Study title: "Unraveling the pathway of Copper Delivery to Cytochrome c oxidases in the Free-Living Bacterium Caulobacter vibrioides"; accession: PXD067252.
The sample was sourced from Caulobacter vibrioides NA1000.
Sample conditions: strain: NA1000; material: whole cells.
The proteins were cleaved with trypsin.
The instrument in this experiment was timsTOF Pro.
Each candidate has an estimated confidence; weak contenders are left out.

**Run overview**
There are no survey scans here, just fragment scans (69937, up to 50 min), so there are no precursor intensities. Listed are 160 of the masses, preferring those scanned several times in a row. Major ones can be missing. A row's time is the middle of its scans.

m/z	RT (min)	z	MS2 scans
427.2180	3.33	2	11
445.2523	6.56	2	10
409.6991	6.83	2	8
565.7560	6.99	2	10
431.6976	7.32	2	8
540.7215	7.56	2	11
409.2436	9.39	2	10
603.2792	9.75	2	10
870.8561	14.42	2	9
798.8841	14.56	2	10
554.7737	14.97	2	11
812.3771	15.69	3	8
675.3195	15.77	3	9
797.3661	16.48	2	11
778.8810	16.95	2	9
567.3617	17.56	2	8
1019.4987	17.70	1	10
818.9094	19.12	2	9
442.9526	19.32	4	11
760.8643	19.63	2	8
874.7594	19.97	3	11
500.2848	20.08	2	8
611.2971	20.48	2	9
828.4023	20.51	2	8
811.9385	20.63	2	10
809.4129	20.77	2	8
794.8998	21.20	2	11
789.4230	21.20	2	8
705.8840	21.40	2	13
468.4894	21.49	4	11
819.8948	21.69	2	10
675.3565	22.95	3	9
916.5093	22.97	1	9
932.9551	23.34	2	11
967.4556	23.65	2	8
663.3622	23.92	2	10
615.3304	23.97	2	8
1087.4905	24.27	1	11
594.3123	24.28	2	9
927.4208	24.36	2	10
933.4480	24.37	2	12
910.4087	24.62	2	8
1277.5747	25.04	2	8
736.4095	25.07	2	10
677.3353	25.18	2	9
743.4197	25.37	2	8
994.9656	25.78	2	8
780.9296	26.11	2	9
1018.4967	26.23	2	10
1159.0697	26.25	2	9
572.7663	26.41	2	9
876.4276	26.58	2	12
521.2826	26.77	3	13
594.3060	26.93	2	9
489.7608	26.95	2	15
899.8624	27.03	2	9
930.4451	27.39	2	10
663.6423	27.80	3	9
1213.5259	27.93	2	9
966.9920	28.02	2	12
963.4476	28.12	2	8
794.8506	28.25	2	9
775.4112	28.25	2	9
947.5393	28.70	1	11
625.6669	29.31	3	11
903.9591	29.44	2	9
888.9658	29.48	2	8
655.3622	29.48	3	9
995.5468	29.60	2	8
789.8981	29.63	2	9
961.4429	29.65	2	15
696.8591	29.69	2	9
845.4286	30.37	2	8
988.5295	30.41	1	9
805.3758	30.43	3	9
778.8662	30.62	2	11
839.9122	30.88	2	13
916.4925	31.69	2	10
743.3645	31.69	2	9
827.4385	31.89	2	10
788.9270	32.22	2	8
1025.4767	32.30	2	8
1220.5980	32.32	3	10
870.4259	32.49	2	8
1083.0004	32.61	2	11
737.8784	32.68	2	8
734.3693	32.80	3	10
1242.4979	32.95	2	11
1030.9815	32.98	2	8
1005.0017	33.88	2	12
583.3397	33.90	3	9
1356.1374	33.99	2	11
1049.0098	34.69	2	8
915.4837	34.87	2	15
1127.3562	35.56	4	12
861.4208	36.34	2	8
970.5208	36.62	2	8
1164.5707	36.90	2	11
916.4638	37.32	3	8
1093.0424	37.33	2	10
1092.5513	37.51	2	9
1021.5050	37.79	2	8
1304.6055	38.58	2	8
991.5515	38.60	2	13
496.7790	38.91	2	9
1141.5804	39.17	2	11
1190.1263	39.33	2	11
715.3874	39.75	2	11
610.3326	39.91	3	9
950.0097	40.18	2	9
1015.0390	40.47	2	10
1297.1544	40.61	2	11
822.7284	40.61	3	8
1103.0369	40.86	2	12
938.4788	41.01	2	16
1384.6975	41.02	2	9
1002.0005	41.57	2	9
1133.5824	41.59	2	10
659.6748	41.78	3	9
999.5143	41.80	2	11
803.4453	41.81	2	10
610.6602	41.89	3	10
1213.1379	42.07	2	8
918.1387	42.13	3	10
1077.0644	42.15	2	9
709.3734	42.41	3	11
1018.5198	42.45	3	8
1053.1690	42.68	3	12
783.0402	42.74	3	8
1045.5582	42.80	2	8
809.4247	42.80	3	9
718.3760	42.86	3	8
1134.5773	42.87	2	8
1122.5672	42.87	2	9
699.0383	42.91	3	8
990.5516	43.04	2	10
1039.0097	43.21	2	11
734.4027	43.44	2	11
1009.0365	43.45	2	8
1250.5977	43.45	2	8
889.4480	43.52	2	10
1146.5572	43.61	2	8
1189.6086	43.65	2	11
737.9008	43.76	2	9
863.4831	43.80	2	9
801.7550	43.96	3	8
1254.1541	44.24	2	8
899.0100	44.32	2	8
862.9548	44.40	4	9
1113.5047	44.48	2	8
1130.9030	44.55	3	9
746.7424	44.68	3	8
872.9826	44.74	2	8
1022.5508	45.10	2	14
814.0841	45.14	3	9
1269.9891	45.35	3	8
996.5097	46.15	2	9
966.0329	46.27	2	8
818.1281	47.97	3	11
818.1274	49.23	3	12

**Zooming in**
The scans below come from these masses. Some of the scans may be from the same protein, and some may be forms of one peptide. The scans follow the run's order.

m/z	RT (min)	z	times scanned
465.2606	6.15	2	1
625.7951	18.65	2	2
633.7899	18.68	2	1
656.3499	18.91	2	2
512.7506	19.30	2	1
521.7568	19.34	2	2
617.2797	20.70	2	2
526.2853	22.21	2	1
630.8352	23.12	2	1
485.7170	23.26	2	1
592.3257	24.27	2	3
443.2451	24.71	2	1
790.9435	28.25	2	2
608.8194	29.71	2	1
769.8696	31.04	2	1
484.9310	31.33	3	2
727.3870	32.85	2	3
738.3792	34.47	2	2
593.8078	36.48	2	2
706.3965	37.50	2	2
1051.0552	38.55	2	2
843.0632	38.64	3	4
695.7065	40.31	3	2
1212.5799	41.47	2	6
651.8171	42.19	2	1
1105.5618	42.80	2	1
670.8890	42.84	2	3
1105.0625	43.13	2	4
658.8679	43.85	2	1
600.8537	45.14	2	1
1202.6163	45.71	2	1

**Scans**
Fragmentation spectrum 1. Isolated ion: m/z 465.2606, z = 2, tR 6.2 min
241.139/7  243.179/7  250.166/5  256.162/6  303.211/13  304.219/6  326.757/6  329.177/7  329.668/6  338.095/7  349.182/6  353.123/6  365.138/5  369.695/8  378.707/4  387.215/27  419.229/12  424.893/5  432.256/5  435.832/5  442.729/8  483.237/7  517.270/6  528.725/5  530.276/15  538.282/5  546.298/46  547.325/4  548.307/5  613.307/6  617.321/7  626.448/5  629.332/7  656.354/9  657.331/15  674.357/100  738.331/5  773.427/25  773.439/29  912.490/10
Candidate: GVVQNEKR 99%
From: M16 family peptidase (CCNA_02661, A0A0H3CB39)
Explained peaks: 674.36 y5+ | 546.30 y4+ | 387.22 y6++ | 773.43 y6+ | 657.33 y5-NH3+ | 303.21 y2+ | 369.70 b7-NH3++ | 256.16 b3+ | 432.26 y3+ | 378.71 y6-NH3++

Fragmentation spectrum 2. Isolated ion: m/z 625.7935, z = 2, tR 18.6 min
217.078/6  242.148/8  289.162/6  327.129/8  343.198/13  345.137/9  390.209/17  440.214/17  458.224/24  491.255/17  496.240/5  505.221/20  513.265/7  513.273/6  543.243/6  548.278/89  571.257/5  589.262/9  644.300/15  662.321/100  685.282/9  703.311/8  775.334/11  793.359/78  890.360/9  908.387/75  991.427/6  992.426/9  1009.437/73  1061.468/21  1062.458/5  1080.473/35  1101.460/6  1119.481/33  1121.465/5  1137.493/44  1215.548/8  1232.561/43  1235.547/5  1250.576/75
Candidate: LGATDMNGTTNR 99%
From: M16 family peptidase (CCNA_02661, A0A0H3CB39)
Explained peaks: 662.32 y6+ | 548.28 y5+ | 793.36 y7+ | 1250.58 parent+ | 908.39 y8+ | 1009.44 y9+ | 1137.49 y11+ | 1080.47 y10+ | 1119.48 y11-H2O+ | 458.22 b5+ | 505.22 y9++ | 440.21 b5-H2O+ | 491.26 y4+ | 390.21 y3+ | 343.20 b4+ | 589.26 b6+ | 345.14 GATD internal | 242.15 b3+ | 703.31 b7+ | 991.43 y9-H2O+ | 289.16 y2+ | 571.26 b6-H2O+ | 1062.46 y10-H2O+

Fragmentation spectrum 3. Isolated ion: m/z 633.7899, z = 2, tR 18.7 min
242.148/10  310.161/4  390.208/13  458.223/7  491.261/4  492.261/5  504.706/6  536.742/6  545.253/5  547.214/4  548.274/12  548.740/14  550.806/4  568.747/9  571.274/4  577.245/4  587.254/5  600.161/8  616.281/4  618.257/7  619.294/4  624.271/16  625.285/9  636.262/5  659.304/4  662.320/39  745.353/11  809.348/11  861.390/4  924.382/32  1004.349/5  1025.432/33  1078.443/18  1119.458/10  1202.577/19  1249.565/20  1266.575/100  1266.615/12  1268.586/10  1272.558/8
Relative to scan 2, this peptide measures about 15.99 Da heavier. Recurring here: scan 2's b3+, b5+, y3+, y4+, y5+ and y6+. Moved by the same mass: scan 2's y7+ to 809.35, y8+ to 924.38, y9+ to 1025.43.
Candidate: LGATDM[Oxidation]NGTTNR 99%
From: M16 family peptidase (CCNA_02661, A0A0H3CB39)
Explained peaks: 1266.58 parent+ | 662.32 y6+ | 1025.43 y9+ | 924.38 y8+ | 1078.44 y10-H2O+ | 548.74 y10++ | 390.21 y3+ | 548.27 y5+ | 745.35 y7-CH4SO+ | 809.35 y7+ | 242.15 b3+ | 625.29 parent-NH3++ | 458.22 b5+ | 504.71 y9-NH3++ | 587.25 b6-H2O+ | 577.25 y11++ | 491.26 y4+

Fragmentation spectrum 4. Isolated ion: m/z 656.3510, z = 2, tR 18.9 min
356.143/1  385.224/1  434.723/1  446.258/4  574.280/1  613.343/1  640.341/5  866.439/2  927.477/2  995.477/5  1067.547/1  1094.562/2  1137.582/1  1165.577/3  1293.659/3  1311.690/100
Candidate: LRDGPTPEEVAK 99%
From: M16 family peptidase (CCNA_02661, A0A0H3CB39)
Explained peaks: 1311.69 parent+ | 640.34 b6+ | 995.48 b9+ | 446.26 y4+ | 1165.58 b11+ | 1094.56 b10+ | 927.48 y9+ | 866.44 b8+ | 574.28 b11-H2O++ | 1137.58 a11+ | 385.22 b3+

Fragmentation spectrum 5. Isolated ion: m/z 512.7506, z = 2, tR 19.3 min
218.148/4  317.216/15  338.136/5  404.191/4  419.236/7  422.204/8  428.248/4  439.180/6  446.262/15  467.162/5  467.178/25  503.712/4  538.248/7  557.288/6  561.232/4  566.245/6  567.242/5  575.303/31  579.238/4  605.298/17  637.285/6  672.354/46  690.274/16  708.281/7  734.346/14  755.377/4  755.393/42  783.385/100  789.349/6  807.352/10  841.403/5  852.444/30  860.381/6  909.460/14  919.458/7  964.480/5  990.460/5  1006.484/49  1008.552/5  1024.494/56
Relative to scan 4, this peptide measures about 287.20 Da lighter. Shared peaks include scan 4's y4+. Shifted by that mass: that scan's b8+ to 579.24 (b6+ here), b9+ to 708.28 (b7+ here), b10+ to 807.35 (b8+ here).
Candidate: DGPT[Dehydrated]PEEVAK 90%
From: M16 family peptidase (CCNA_02661, A0A0H3CB39)
Explained peaks: 1024.49 parent+ | 672.35 y6+ | 755.39 y7+ | 575.30 y5+ | 852.44 y8+ | 690.27 b7-H2O+ | 317.22 y3+ | 446.26 y4+ | 909.46 y9+ | 807.35 b8+ | 708.28 b7+ | 557.29 y5-H2O+ | 439.18 T[Dehydrated]PEE internal | 789.35 b8-H2O+ | 860.38 b9-H2O+ | 561.23 b6-H2O+ | 218.15 y2+ | 579.24 b6+ | 428.25 y4-H2O+

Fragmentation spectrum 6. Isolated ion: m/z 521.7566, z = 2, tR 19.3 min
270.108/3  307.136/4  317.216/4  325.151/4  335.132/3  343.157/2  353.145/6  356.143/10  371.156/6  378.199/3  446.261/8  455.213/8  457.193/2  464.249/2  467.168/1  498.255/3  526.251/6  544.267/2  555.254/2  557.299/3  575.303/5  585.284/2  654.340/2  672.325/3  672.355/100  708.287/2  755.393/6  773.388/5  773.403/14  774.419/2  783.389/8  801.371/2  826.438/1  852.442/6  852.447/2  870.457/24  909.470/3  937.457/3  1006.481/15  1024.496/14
Compared with scan 5, the neutral mass is about 18.01 Da heavier. Recurring here: scan 5's y3+, y4+, y5+ and y6+. Shifted by that mass: scan 5's y7+ to 773.40, y8+ to 870.46.
Candidate: DGPTPEEVAK 99%
From: M16 family peptidase (CCNA_02661, A0A0H3CB39)
Explained peaks: 672.36 y6+ | 870.46 y8+ | 773.40 y7+ | 356.14 PEE internal | 446.26 y4+ | 455.21 PEEV internal | 371.16 b4+ | 755.39 y7-H2O+ | 526.25 PEEVA internal | 353.15 b4-H2O+ | 575.30 y5+ | 317.22 y3+ | 909.47 y9-H2O+ | 378.20 y7-H2O++ | 270.11 b3+ | 852.45 y8-H2O+ | 457.19 TPEE internal | 654.34 y6-H2O+ | 708.29 b7-H2O+

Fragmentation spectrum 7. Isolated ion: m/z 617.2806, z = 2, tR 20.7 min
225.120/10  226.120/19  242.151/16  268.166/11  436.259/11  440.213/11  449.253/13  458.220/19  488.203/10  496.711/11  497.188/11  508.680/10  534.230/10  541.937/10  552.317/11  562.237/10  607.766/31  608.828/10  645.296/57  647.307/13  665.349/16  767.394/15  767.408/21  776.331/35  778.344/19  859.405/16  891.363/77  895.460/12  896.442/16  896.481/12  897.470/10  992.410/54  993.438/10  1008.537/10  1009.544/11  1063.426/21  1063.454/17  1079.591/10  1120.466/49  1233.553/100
Candidate: LGATDMN[Ammonia-loss]GTTNR 35%; or LGATDMNGTTN[Ammonia-loss]R 35%; or none of these 30%
These differ only in where the modification sits.
From: M16 family peptidase (CCNA_02661, A0A0H3CB39), if the peptide is right
Explained peaks (first sequence): 1233.55 parent+ | 891.36 y8+ | 645.30 y6+ | 992.41 y9+ | 1120.47 y11+ | 776.33 y7+ | 458.22 b5+ | 1063.45 y10+ | 242.15 b3+ | 496.71 y9++ | 440.21 b5-H2O+ | 488.20 y9-NH3++

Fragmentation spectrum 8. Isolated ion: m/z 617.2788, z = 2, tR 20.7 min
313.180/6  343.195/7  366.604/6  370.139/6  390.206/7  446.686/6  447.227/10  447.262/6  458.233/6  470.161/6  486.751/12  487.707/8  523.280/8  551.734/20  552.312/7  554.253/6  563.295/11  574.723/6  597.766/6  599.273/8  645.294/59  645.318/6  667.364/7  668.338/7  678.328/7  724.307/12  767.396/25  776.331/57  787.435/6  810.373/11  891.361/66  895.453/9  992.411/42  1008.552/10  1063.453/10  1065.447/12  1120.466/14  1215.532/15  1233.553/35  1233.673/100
Compared with scan 2, this peptide measures about 17.03 Da lighter. Shared peaks include scan 2's b4+, b5+ and y3+. Moved by the same mass: scan 2's y6+ to 645.29, y7+ to 776.33, y8+ to 891.36, y9+ to 992.41, y10+ to 1063.45.
Candidate: LGATDMN[Ammonia-loss]GTTNR 60%; or LGATDMNGTTN[Ammonia-loss]R 10%; or none of these 30%
These differ only in where the modification sits.
From: M16 family peptidase (CCNA_02661, A0A0H3CB39), if the peptide is right
Explained peaks (first sequence): 891.36 y8+ | 645.29 y6+ | 776.33 y7+ | 992.41 y9+ | 1233.55 parent+ | 551.73 y11-H2O++ | 1120.47 y11+ | 1063.45 y10+ | 487.71 y9-H2O++ | 343.20 b4+ | 390.21 y3+ | 458.23 b5+

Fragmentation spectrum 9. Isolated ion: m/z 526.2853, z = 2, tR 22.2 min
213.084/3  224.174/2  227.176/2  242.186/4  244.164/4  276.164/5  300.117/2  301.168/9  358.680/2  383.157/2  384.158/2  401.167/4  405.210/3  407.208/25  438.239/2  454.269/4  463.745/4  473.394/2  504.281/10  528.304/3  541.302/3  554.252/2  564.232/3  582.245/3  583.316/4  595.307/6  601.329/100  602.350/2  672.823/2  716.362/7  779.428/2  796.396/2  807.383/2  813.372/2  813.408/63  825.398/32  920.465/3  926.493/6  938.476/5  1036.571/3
Candidate: IITESTYPK 98%
From: M16 family peptidase (CCNA_02661, A0A0H3CB39)
Explained peaks: 825.40 y7+ | 595.31 y5+ | 938.48 y8+ | 244.16 y2+ | 920.47 y8-H2O+ | 227.18 b2+ | 807.38 y7-H2O+

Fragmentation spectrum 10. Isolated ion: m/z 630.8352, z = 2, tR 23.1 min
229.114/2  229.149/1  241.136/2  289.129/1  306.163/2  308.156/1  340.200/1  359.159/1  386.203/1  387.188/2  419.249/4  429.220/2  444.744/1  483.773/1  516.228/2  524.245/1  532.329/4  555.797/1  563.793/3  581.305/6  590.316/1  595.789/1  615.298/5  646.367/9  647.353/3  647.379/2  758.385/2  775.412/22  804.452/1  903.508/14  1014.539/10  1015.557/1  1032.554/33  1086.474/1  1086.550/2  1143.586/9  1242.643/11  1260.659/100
Candidate: VEEKENLIMR 99%
From: Cobalt-zinc-cadmium resistance protein czcA (CCNA_02473, A0A0H3CC70)
Explained peaks: 1260.66 parent+ | 1032.55 y8+ | 775.41 y6+ | 903.51 y7+ | 1014.54 y8-H2O+ | 646.37 y5+ | 1143.59 y9-H2O+ | 581.31 y9++ | 615.30 b5+ | 419.25 y3+ | 532.33 y4+ | 306.16 y2+ | 229.11 b2+ | 516.23 EEKE internal | 1086.55 b9+ | 387.19 EEK internal | 758.39 y6-NH3+ | 308.16 b5++ | 289.13 y2-NH3+

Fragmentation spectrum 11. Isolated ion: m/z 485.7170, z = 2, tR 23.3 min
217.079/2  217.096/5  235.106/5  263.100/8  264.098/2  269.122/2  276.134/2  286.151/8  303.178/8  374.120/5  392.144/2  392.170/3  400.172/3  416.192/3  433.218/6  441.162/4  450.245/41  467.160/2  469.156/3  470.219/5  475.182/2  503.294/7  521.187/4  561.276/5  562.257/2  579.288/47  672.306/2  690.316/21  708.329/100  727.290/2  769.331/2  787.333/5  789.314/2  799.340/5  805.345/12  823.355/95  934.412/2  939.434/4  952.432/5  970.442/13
Candidate: FDEEFQR 99%
From: M16 family peptidase (CCNA_02661, A0A0H3CB39)
Explained peaks: 708.33 y5+ | 823.36 y6+ | 579.29 y4+ | 450.25 y3+ | 690.32 y5-H2O+ | 805.35 y6-H2O+ | 303.18 y2+ | 263.10 b2+ | 286.15 y2-NH3+ | 433.22 y3-NH3+ | 561.28 y4-H2O+ | 235.11 a2+ | 374.12 DEE internal | 521.19 b4+ | 562.26 y4-NH3+ | 392.14 b3+ | 276.13 FQ internal

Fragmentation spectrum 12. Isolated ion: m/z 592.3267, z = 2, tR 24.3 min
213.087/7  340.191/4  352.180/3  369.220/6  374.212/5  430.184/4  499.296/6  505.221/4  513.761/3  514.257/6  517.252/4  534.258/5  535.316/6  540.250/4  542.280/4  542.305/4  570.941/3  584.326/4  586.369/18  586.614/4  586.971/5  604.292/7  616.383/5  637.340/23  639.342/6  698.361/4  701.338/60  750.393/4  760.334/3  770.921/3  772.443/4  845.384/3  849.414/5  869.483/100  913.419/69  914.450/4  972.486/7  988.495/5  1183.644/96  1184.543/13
Candidate: N[Deamidated]AKPADLVAAGR 50%; or none of these 50%
From: M16 family peptidase (CCNA_02661, A0A0H3CB39), if the peptide is right
Explained peaks: 869.48 y9+ | 1183.64 parent+ | 586.37 y6+ | 499.30 y10++ | 374.21 y4+ | 772.44 y8+

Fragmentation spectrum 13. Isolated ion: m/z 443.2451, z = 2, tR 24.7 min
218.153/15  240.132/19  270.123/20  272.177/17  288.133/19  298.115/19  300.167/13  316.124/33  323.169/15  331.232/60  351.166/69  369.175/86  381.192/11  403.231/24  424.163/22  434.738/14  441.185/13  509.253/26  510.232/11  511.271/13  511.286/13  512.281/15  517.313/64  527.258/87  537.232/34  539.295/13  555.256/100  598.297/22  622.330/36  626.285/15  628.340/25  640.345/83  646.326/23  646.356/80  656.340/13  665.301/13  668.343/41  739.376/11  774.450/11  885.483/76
Candidate: [Gln->pyro-Glu]-QKEWIAK 99%
From: M16 family peptidase (CCNA_02661, A0A0H3CB39)
Explained peaks: 555.26 b4+ | 527.26 a4+ | 369.18 b3+ | 640.35 a5+ | 646.36 y5+ | 885.48 parent+ | 351.17 b3-H2O+ | 517.31 y4+ | 331.23 y3+ | 668.34 b5+ | 628.34 y5-H2O+ | 240.13 b2+ | 218.15 y2+ | 434.74 parent-NH3++ | 774.45 y6+ | 739.38 b6+

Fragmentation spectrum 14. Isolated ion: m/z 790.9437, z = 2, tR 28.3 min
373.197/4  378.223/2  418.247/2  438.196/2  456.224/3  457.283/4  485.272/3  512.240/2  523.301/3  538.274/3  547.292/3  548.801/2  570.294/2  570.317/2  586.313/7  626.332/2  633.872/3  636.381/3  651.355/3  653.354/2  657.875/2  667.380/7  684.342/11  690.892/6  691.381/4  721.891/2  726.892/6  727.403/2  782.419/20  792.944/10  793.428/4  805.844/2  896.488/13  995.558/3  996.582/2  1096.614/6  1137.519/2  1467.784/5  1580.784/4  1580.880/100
Candidate: LSNGLTVIVHEDRK 99%
From: M16 family peptidase (CCNA_02661, A0A0H3CB39)
Explained peaks: 1580.88 parent+ | 782.42 parent-NH3++ | 896.49 y7+ | 684.34 y5+ | 667.38 b7-H2O+ | 586.31 b6+ | 690.89 y12++ | 1096.61 y9+ | 1467.78 y13+ | 547.29 y4+ | 633.87 y11++ | 485.27 b5+ | 995.56 y8+ | 548.80 y9++ | 418.25 y3+

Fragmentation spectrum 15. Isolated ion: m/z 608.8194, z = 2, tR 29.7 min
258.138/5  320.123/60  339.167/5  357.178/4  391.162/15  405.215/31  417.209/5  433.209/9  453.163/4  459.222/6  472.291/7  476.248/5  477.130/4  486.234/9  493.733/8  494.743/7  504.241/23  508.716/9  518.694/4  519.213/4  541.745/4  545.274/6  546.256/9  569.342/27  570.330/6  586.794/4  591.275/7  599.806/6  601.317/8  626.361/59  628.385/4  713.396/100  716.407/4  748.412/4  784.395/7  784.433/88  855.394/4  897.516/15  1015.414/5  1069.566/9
Candidate: FGDIASGPPVTR 99%
From: M16 family peptidase (CCNA_02661, A0A0H3CB39)
Explained peaks: 713.40 y7+ | 784.43 y8+ | 320.12 b3+ | 626.36 y6+ | 405.22 a4+ | 569.34 y5+ | 504.24 b5+ | 897.52 y9+ | 1069.57 y11+ | 486.23 b5-H2O+ | 433.21 b4+ | 591.28 b6+ | 472.29 y4+ | 476.25 a5+ | 339.17 SGPP internal | 357.18 GDIA internal

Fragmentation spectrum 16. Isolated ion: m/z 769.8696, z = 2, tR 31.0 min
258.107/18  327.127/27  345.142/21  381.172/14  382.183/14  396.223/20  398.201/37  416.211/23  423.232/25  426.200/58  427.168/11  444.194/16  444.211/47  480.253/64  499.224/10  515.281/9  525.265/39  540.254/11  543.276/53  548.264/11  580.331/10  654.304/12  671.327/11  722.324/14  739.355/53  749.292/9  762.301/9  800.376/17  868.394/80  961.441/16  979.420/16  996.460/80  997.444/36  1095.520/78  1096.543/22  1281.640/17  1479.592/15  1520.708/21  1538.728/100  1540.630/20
Candidate: AGESVVQEC[Carbamidomethyl]VGFTR 99%
From: histidine kinase (CCNA_03333, A0A0H3CD01)
Explained peaks: 1538.73 parent+ | 996.46 y8+ | 868.39 y7+ | 1095.52 y9+ | 480.25 y4+ | 426.20 b5-H2O+ | 543.28 b6+ | 739.36 y6+ | 444.21 b5+ | 525.27 b6-H2O+ | 327.13 b4-H2O+ | 423.23 y3+ | 416.21 a5+ | 345.14 b4+ | 258.11 b3+ | 1281.64 y11+ | 800.38 b8+ | 979.42 y8-NH3+ | 722.32 y6-NH3+ | 654.30 b7-NH3+ | 671.33 b7+ | 548.26 y9++ | 515.28 a6+

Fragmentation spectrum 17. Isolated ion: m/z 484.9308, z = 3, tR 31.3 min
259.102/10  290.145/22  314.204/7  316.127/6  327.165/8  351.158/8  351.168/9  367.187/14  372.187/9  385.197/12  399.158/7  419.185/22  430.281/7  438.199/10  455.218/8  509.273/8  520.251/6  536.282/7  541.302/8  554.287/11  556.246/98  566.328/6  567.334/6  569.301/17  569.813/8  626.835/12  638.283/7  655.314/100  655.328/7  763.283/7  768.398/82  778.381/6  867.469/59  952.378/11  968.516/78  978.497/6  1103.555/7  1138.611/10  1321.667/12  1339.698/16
Compared with scan 14, the neutral mass is about 128.10 Da lighter. Shifted by that mass: that scan's y3+ to 290.15 (y2+ here), y4+ to 419.19 (y3+ here), y5+ to 556.25 (y4+ here), y7+ to 768.40 (y6+ here), y8+ to 867.47 (y7+ here).
Candidate: LSNGLTVIVHEDR 99%
From: M16 family peptidase (CCNA_02661, A0A0H3CB39)
Explained peaks: 655.31 y5+ | 556.25 y4+ | 768.40 y6+ | 968.52 y8+ | 867.47 y7+ | 290.15 y2+ | 419.19 y3+ | 1339.70 y12+ | 626.84 y11++ | 259.10 SNG internal | 1138.61 y10+ | 372.19 b4+ | 541.30 y9++ | 569.81 y10++ | 638.28 y5-NH3+ | 314.20 LTV internal

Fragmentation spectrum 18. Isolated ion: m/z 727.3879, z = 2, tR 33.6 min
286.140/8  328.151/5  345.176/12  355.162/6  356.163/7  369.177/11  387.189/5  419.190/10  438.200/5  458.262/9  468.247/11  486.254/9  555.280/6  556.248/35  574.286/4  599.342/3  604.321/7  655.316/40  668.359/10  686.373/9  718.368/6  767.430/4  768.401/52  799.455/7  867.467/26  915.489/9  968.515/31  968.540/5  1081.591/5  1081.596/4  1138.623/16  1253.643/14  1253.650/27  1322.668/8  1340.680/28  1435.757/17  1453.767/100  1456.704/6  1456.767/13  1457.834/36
Against scan 17, the neutral mass is about 0.99 Da heavier. The peaks in common include that scan's y3+, y4+, y5+, y6+, y7+, y8+ and y10+. Shifted by that mass: scan 17's y12+ to 1340.68.
Candidate: LSN[Deamidated]GLTVIVHEDR 99%
From: M16 family peptidase (CCNA_02661, A0A0H3CB39)
Explained peaks: 1453.77 parent+ | 768.40 y6+ | 655.32 y5+ | 556.25 y4+ | 968.52 y8+ | 1340.68 y12+ | 1253.65 y11+ | 867.47 y7+ | 1138.62 y10+ | 468.25 b5-H2O+ | 419.19 y3+ | 668.36 b7-H2O+ | 686.37 b7+ | 486.25 b5+ | 458.26 a5+ | 286.14 N[Deamidated]GL internal | 1322.67 y12-H2O+ | 799.46 b8+ | 355.16 b4-H2O+ | 387.19 N[Deamidated]GLT internal | 1081.60 y9+

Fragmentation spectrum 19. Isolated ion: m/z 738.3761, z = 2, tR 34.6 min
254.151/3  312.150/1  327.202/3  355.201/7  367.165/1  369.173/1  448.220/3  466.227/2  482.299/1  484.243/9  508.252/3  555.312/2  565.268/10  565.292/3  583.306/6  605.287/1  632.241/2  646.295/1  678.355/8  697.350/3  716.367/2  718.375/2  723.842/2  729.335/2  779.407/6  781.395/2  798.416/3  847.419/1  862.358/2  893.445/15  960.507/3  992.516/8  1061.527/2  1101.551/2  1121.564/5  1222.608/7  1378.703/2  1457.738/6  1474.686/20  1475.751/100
Candidate: PGVTEVNTIGGFER 99%
From: Cobalt-zinc-cadmium resistance protein czcA (CCNA_02473, A0A0H3CC70)
Explained peaks: 1475.75 parent+ | 893.45 y8+ | 565.27 y5+ | 484.24 b5+ | 992.52 y9+ | 678.36 y6+ | 1222.61 y11+ | 355.20 b4+ | 779.41 y7+ | 583.31 b6+ | 1121.56 y10+ | 254.15 b3+ | 697.35 b7+ | 508.25 y4+ | 565.29 b6-H2O+ | 327.20 a4+ | 1378.70 y13+ | 555.31 a6+ | 466.23 b5-H2O+

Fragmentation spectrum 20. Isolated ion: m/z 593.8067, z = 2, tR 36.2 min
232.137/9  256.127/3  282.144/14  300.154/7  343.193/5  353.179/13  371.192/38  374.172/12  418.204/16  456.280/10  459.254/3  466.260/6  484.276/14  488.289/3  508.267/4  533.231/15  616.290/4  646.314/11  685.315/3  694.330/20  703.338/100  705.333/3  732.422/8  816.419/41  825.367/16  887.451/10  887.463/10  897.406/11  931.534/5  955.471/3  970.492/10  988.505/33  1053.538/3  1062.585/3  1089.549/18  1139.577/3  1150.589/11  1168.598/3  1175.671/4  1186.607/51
Candidate: LGEAQHRYGR 90%
From: Cobalt-zinc-cadmium resistance protein czcA (CCNA_02473, A0A0H3CC70)
Explained peaks: 1186.61 parent+ | 816.42 y6+ | 371.19 b4+ | 282.14 b3-H2O+ | 353.18 b4-H2O+ | 887.46 y7+ | 232.14 y2+ | 300.15 b3+ | 955.47 b8+

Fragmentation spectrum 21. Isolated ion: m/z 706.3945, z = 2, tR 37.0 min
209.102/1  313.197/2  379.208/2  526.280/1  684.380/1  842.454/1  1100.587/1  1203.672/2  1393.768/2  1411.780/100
Candidate: HAGIFNVVGQTLR 90%
From: histidine kinase (CCNA_03333, A0A0H3CD01)
Explained peaks: 1411.78 parent+ | 379.21 b4+ | 1203.67 y11+ | 526.28 b5+ | 209.10 b2+

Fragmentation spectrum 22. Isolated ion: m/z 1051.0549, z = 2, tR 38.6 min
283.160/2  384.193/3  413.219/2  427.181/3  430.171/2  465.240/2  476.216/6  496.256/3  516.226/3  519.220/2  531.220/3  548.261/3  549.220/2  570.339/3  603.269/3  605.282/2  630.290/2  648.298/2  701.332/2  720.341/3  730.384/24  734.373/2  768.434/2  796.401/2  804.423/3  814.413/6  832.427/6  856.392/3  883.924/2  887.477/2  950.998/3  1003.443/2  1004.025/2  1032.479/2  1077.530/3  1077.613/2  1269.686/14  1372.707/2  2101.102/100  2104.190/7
Candidate: VTGAM[Oxidation]ATALPTIDIPHTTFK 90%
From: M16 family peptidase (CCNA_02661, A0A0H3CB39)
Explained peaks: 2101.10 parent+ | 730.38 y6+ | 1269.69 y11+ | 832.43 b9+ | 814.41 b9-H2O+ | 476.22 b5+ | 804.42 a9+ | 951.00 y18++ | 648.30 b7+ | 630.29 b7-H2O+ | 701.33 b8-H2O+

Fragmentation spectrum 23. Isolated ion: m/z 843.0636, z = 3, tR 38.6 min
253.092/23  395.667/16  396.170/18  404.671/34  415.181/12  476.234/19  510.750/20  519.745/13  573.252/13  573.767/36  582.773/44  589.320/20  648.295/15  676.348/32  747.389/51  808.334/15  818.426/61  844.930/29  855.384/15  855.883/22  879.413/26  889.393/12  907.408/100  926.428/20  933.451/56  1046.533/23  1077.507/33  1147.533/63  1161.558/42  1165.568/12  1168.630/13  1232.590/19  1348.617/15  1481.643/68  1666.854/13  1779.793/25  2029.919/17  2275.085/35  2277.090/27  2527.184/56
Candidate: DHPYGHTVIGSMADLDAASLDDVK 99%
From: M16 family peptidase (CCNA_02661, A0A0H3CB39)
Explained peaks: 907.41 b8+ | 1481.64 b14+ | 818.43 y8+ | 2527.18 parent+ | 933.45 y9+ | 747.39 y7+ | 582.77 b11++ | 1161.56 y11+ | 573.77 b11-H2O++ | 2275.09 y22+ | 404.67 b7++ | 1077.51 b10+ | 676.35 y6+ | 879.41 a8+ | 253.09 b2+ | 1046.53 y10+ | 855.88 b16++ isotope | 589.32 y5+ | 926.43 b18++ | 510.75 b9++ | 476.23 y4+ | 1232.59 y12+ | 395.67 b7-H2O++ | 855.38 b16++ | 808.33 b7+ | 648.30 b12++ | 1348.62 b13-H2O+ | 415.18 ADLD internal | 889.39 b8-H2O+

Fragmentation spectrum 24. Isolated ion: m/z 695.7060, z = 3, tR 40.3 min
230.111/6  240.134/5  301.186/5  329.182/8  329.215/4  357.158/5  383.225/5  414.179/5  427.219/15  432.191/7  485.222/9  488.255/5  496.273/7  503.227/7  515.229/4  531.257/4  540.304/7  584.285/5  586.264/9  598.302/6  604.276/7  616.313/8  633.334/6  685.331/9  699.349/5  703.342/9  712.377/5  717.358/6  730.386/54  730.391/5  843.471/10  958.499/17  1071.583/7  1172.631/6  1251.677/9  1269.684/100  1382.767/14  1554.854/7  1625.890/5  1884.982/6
Candidate: VTGAMATALPTIDIPHTTFK 99%
From: M16 family peptidase (CCNA_02661, A0A0H3CB39)
Explained peaks: 1269.68 y11+ | 730.39 y6+ | 958.50 y8+ | 427.22 PTID internal | 1382.77 y12+ | 843.47 y7+ | 703.34 b8+ | 685.33 b8-H2O+ | 1251.68 y11-H2O+ | 616.31 y5-NH3+ | 329.18 b4+ | 1554.85 y14+ | 540.30 PTIDI internal | 1071.58 y9+ | 496.27 y4+ | 1884.98 y18+ | 1172.63 y10+ | 633.33 y5+ | 301.19 a4+ | 712.38 y6-H2O+ | 584.29 PHTTF internal | 240.13 b3-H2O+ | 1625.89 y15+ | 531.26 b6+

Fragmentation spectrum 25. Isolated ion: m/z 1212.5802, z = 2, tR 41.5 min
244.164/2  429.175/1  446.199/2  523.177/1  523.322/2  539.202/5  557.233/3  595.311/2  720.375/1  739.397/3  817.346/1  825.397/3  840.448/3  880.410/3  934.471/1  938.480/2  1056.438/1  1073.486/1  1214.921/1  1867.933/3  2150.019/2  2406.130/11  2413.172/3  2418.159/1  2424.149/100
Against scan 9, this peptide measures about 1372.59 Da heavier. Shared peaks include that scan's y2+, y5+, y7+ and y8+.
Candidate: QGENQPYGQAWNIITESTYPK 90%
From: M16 family peptidase (CCNA_02661, A0A0H3CB39)
Explained peaks: 2424.15 parent+ | 557.23 b5+ | 1867.93 y16+ | 825.40 y7+ | 595.31 y5+ | 244.16 y2+ | 938.48 y8+ | 1073.49 b10+ | 934.47 y16++ | 429.18 b4+ | 817.35 b7+ | 1056.44 b10-NH3+

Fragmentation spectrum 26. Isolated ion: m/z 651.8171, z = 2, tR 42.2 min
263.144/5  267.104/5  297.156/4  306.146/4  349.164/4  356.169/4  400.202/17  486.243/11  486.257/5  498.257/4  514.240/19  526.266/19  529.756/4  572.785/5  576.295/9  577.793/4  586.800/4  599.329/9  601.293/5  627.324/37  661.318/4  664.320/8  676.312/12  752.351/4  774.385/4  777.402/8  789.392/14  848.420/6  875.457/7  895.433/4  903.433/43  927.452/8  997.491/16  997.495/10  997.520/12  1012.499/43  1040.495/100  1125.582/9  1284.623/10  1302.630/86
Candidate: TGFAHLFEHLM 99%
From: M16 family peptidase (CCNA_02661, A0A0H3CB39)
Explained peaks: 1040.50 b9+ | 1302.63 parent+ | 903.43 b8+ | 1012.50 a9+ | 627.32 b6+ | 514.24 b5+ | 400.20 y3+ | 997.49 y8+ | 789.39 y6+ | 676.31 y5+ | 486.24 a5+ | 599.33 a6+ | 263.14 y2+ | 601.29 y10++ | 572.79 y9++ | 306.15 b3+ | 356.17 FAH internal | 774.39 b7+

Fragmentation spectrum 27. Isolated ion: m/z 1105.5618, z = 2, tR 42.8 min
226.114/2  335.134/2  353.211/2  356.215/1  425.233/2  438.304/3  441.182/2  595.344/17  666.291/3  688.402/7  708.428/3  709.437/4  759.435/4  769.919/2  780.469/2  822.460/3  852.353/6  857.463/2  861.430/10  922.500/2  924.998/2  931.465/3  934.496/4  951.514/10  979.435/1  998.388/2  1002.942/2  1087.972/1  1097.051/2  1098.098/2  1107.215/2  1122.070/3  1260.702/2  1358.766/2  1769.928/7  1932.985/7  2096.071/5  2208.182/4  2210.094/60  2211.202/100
Candidate: NYYGPAN[Deamidated]ATLVLAGDISAAEAK 65%; or none of these 35%
From: M16 family peptidase (CCNA_02661, A0A0H3CB39), if the peptide is right
Explained peaks: 2210.09 parent+ | 861.43 y9+ | 1769.93 y19+ | 1932.99 y20+ | 852.35 b8+ | 2096.07 y21+ | 666.29 b6+ | 1097.05 parent-NH3++ | 1358.77 y14+ | 441.18 b3+

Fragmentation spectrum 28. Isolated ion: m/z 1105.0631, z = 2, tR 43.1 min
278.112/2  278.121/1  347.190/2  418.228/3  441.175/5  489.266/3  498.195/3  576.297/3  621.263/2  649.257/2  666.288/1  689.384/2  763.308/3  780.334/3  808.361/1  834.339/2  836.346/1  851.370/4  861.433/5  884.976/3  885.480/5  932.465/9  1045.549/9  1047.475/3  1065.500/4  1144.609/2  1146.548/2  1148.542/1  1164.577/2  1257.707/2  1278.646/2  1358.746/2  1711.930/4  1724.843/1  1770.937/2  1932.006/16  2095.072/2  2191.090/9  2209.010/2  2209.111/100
Candidate: NYYGPANATLVLAGDISAAEAK 99%
From: M16 family peptidase (CCNA_02661, A0A0H3CB39)
Explained peaks: 2209.11 parent+ | 1932.01 y20+ | 932.47 y10+ | 1045.55 y11+ | 885.48 y19++ isotope | 441.18 b3+ | 861.43 y9+ | 1711.93 y18+ | 851.37 b8+ | 1065.50 b10+ | 489.27 y5+ | 576.30 y6+ | 498.20 b4+ | 884.98 y19++ | 780.33 b7+ | 763.31 b7-NH3+ | 1047.48 b10-H2O+ | 418.23 y4+ | 1164.58 b11+ | 278.11 b2+ | 689.38 y7+ | 1257.71 y13+ | 1358.75 y14+ | 649.26 b6-NH3+ | 1144.61 y12+ | 2095.07 y21+ | 347.19 y3+ | 834.34 b8-NH3+ | 1146.55 b11-H2O+ | 666.29 b6+

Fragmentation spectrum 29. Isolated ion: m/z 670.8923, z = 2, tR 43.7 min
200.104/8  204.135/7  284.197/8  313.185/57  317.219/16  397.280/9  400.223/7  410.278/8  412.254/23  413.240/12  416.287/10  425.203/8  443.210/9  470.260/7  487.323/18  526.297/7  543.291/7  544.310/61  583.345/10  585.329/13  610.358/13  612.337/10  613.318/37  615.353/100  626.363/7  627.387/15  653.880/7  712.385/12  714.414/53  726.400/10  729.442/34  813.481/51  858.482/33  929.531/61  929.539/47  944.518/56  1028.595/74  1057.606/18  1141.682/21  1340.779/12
Candidate: AQLVAELEAVVAK 99%
From: Cobalt-zinc-cadmium resistance protein czcA (CCNA_02473, A0A0H3CC70)
Explained peaks: 1028.60 y10+ | 929.53 y9+ | 313.19 b3+ | 729.44 y7+ | 858.48 y8+ | 412.25 b4+ | 1141.68 y11+ | 487.32 y5+ | 317.22 y3+ | 1340.78 parent+ | 413.24 LVAE internal | 612.34 b6+ | 416.29 y4+ | 443.21 AELE internal | 200.10 b2+ | 626.36 y12-H2O++
Probable co-eluting peptide: GLLLMVVAPSGVGK (2+, m/z 670.90): 204.14 y2+ | 284.20 b3+ | 397.28 b4+ | 544.31 y6+ | 627.39 b6+ | 714.41 y8+ | 813.48 y9+ | 944.52 y10+ | 1057.61 y11+

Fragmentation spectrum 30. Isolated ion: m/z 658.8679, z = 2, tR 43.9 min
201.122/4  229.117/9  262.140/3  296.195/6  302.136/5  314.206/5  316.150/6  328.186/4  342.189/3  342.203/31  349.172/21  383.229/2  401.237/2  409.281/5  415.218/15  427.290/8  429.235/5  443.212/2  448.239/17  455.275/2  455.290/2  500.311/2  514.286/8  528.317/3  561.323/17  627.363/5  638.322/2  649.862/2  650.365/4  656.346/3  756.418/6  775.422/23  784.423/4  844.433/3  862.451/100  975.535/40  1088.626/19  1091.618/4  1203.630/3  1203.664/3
Candidate: LDLLSDVLVSDK 99%
From: M16 family peptidase (CCNA_02661, A0A0H3CB39)
Explained peaks: 862.45 y8+ | 975.54 y9+ | 342.20 b3+ | 775.42 y7+ | 349.17 y3+ | 1088.63 y10+ | 448.24 y4+ | 561.32 y5+ | 415.22 LSDV internal | 229.12 b2+ | 427.29 a4+ | 316.15 LSD internal | 756.42 b7+ | 314.21 a3+ | 429.24 DLLS internal | 302.14 SDV internal | 201.12 a2+ | 650.37 parent-NH3++ | 328.19 DVL internal | 844.43 y8-H2O+ | 262.14 y2+ | 1203.63 y11+ | 455.29 b4+ | 649.86 parent-H2O++

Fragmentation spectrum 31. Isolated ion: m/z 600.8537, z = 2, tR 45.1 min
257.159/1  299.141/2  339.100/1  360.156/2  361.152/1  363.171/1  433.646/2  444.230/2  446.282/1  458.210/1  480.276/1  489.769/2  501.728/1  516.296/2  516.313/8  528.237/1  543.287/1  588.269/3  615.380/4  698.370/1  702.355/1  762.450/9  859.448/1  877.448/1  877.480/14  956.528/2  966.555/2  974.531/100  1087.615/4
Candidate: LLPDFVELVR 99%
From: histidine kinase (CCNA_03333, A0A0H3CD01)
Explained peaks: 974.53 y8+ | 877.48 y7+ | 762.45 y6+ | 516.31 y4+ | 615.38 y5+ | 1087.62 y9+ | 588.27 PDFVE internal | 360.16 PDF internal | 956.53 y8-H2O+ | 257.16 y2-NH3+

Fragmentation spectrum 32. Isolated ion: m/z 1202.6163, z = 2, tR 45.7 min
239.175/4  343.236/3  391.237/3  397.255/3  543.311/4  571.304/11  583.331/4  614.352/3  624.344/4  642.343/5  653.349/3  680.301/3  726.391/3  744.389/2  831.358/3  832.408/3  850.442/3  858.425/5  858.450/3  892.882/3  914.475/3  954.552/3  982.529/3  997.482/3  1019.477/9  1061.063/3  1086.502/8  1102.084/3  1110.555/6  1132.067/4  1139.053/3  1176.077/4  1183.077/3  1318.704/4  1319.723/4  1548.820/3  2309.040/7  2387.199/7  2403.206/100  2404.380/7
Candidate: IGTAEVATDPMPPSVADTFIMLK 60%; or none of these 40%
From: Cobalt-zinc-cadmium resistance protein czcA (CCNA_02473, A0A0H3CC70), if the peptide is right
Explained peaks: 571.30 b6+ | 1086.50 b11+ | 642.34 b7+ | 858.43 b9+ | 543.31 a6+ | 624.34 b7-H2O+ | 1318.70 y12+ | 391.24 y3+ | 614.35 a7+ | 850.44 y7-NH3+

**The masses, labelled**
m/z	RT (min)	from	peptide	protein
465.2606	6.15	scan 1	GVVQNEKR	M16 family peptidase (A0A0H3CB39)
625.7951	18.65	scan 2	LGATDMNGTTNR	M16 family peptidase (A0A0H3CB39)
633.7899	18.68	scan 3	LGATDM[Oxidation]NGTTNR	M16 family peptidase (A0A0H3CB39)
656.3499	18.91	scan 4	LRDGPTPEEVAK	M16 family peptidase (A0A0H3CB39)
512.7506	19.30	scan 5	DGPT[Dehydrated]PEEVAK	M16 family peptidase (A0A0H3CB39)
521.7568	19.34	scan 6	DGPTPEEVAK	M16 family peptidase (A0A0H3CB39)
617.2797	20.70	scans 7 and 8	LGATDMN[Ammonia-loss]GTTNR (uncertain)	M16 family peptidase (A0A0H3CB39), if the peptide is right
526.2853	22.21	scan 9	IITESTYPK	M16 family peptidase (A0A0H3CB39)
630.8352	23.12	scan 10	VEEKENLIMR	Cobalt-zinc-cadmium resistance protein czcA (A0A0H3CC70)
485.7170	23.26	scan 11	FDEEFQR	M16 family peptidase (A0A0H3CB39)
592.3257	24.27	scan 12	N[Deamidated]AKPADLVAAGR (uncertain)	M16 family peptidase (A0A0H3CB39), if the peptide is right
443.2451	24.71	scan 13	[Gln->pyro-Glu]-QKEWIAK	M16 family peptidase (A0A0H3CB39)
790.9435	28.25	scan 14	LSNGLTVIVHEDRK	M16 family peptidase (A0A0H3CB39)
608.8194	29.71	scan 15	FGDIASGPPVTR	M16 family peptidase (A0A0H3CB39)
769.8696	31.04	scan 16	AGESVVQEC[Carbamidomethyl]VGFTR	histidine kinase (A0A0H3CD01)
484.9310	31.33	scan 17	LSNGLTVIVHEDR	M16 family peptidase (A0A0H3CB39)
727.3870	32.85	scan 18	LSN[Deamidated]GLTVIVHEDR	M16 family peptidase (A0A0H3CB39)
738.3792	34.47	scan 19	PGVTEVNTIGGFER	Cobalt-zinc-cadmium resistance protein czcA (A0A0H3CC70)
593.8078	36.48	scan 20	LGEAQHRYGR	Cobalt-zinc-cadmium resistance protein czcA (A0A0H3CC70)
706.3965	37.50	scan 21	HAGIFNVVGQTLR	histidine kinase (A0A0H3CD01)
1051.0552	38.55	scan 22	VTGAM[Oxidation]ATALPTIDIPHTTFK	M16 family peptidase (A0A0H3CB39)
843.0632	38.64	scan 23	DHPYGHTVIGSMADLDAASLDDVK	M16 family peptidase (A0A0H3CB39)
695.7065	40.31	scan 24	VTGAMATALPTIDIPHTTFK	M16 family peptidase (A0A0H3CB39)
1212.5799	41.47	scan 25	QGENQPYGQAWNIITESTYPK	M16 family peptidase (A0A0H3CB39)
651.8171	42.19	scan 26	TGFAHLFEHLM	M16 family peptidase (A0A0H3CB39)
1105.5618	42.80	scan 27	NYYGPAN[Deamidated]ATLVLAGDISAAEAK (uncertain)	M16 family peptidase (A0A0H3CB39), if the peptide is right
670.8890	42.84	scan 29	AQLVAELEAVVAK	Cobalt-zinc-cadmium resistance protein czcA (A0A0H3CC70)
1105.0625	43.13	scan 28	NYYGPANATLVLAGDISAAEAK	M16 family peptidase (A0A0H3CB39)
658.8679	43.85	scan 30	LDLLSDVLVSDK	M16 family peptidase (A0A0H3CB39)
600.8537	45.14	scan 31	LLPDFVELVR	histidine kinase (A0A0H3CD01)
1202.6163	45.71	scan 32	IGTAEVATDPMPPSVADTFIMLK (uncertain)	Cobalt-zinc-cadmium resistance protein czcA (A0A0H3CC70), if the peptide is right

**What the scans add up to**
- Scans 1, 2, 3, 4, 5, 6, 9, 11, 13, 14, 15, 17, 18, 22, 23, 24, 25, 26, 28 and 30: 16 peptides of M16 family peptidase (CCNA_02661, A0A0H3CB39). These scans cover residues 46-79, 101-111, 129-140, 182-234, 239-260, 267-285, 320-331, 381-387 and 389-400 of its 935 residues. Scans 7, 8, 12 and 27 may belong here too.
- Scans 10, 19, 20 and 29: 4 peptides of Cobalt-zinc-cadmium resistance protein czcA (CCNA_02473, A0A0H3CC70). These scans cover residues 193-206, 435-444, 525-534 and 659-671 of its 1057 residues. Scan 32 may belong here too.
- Scans 16, 21 and 31: 3 peptides of histidine kinase (CCNA_03333, A0A0H3CD01). These scans cover residues 210-223, 311-323 and 503-512 of its 797 residues.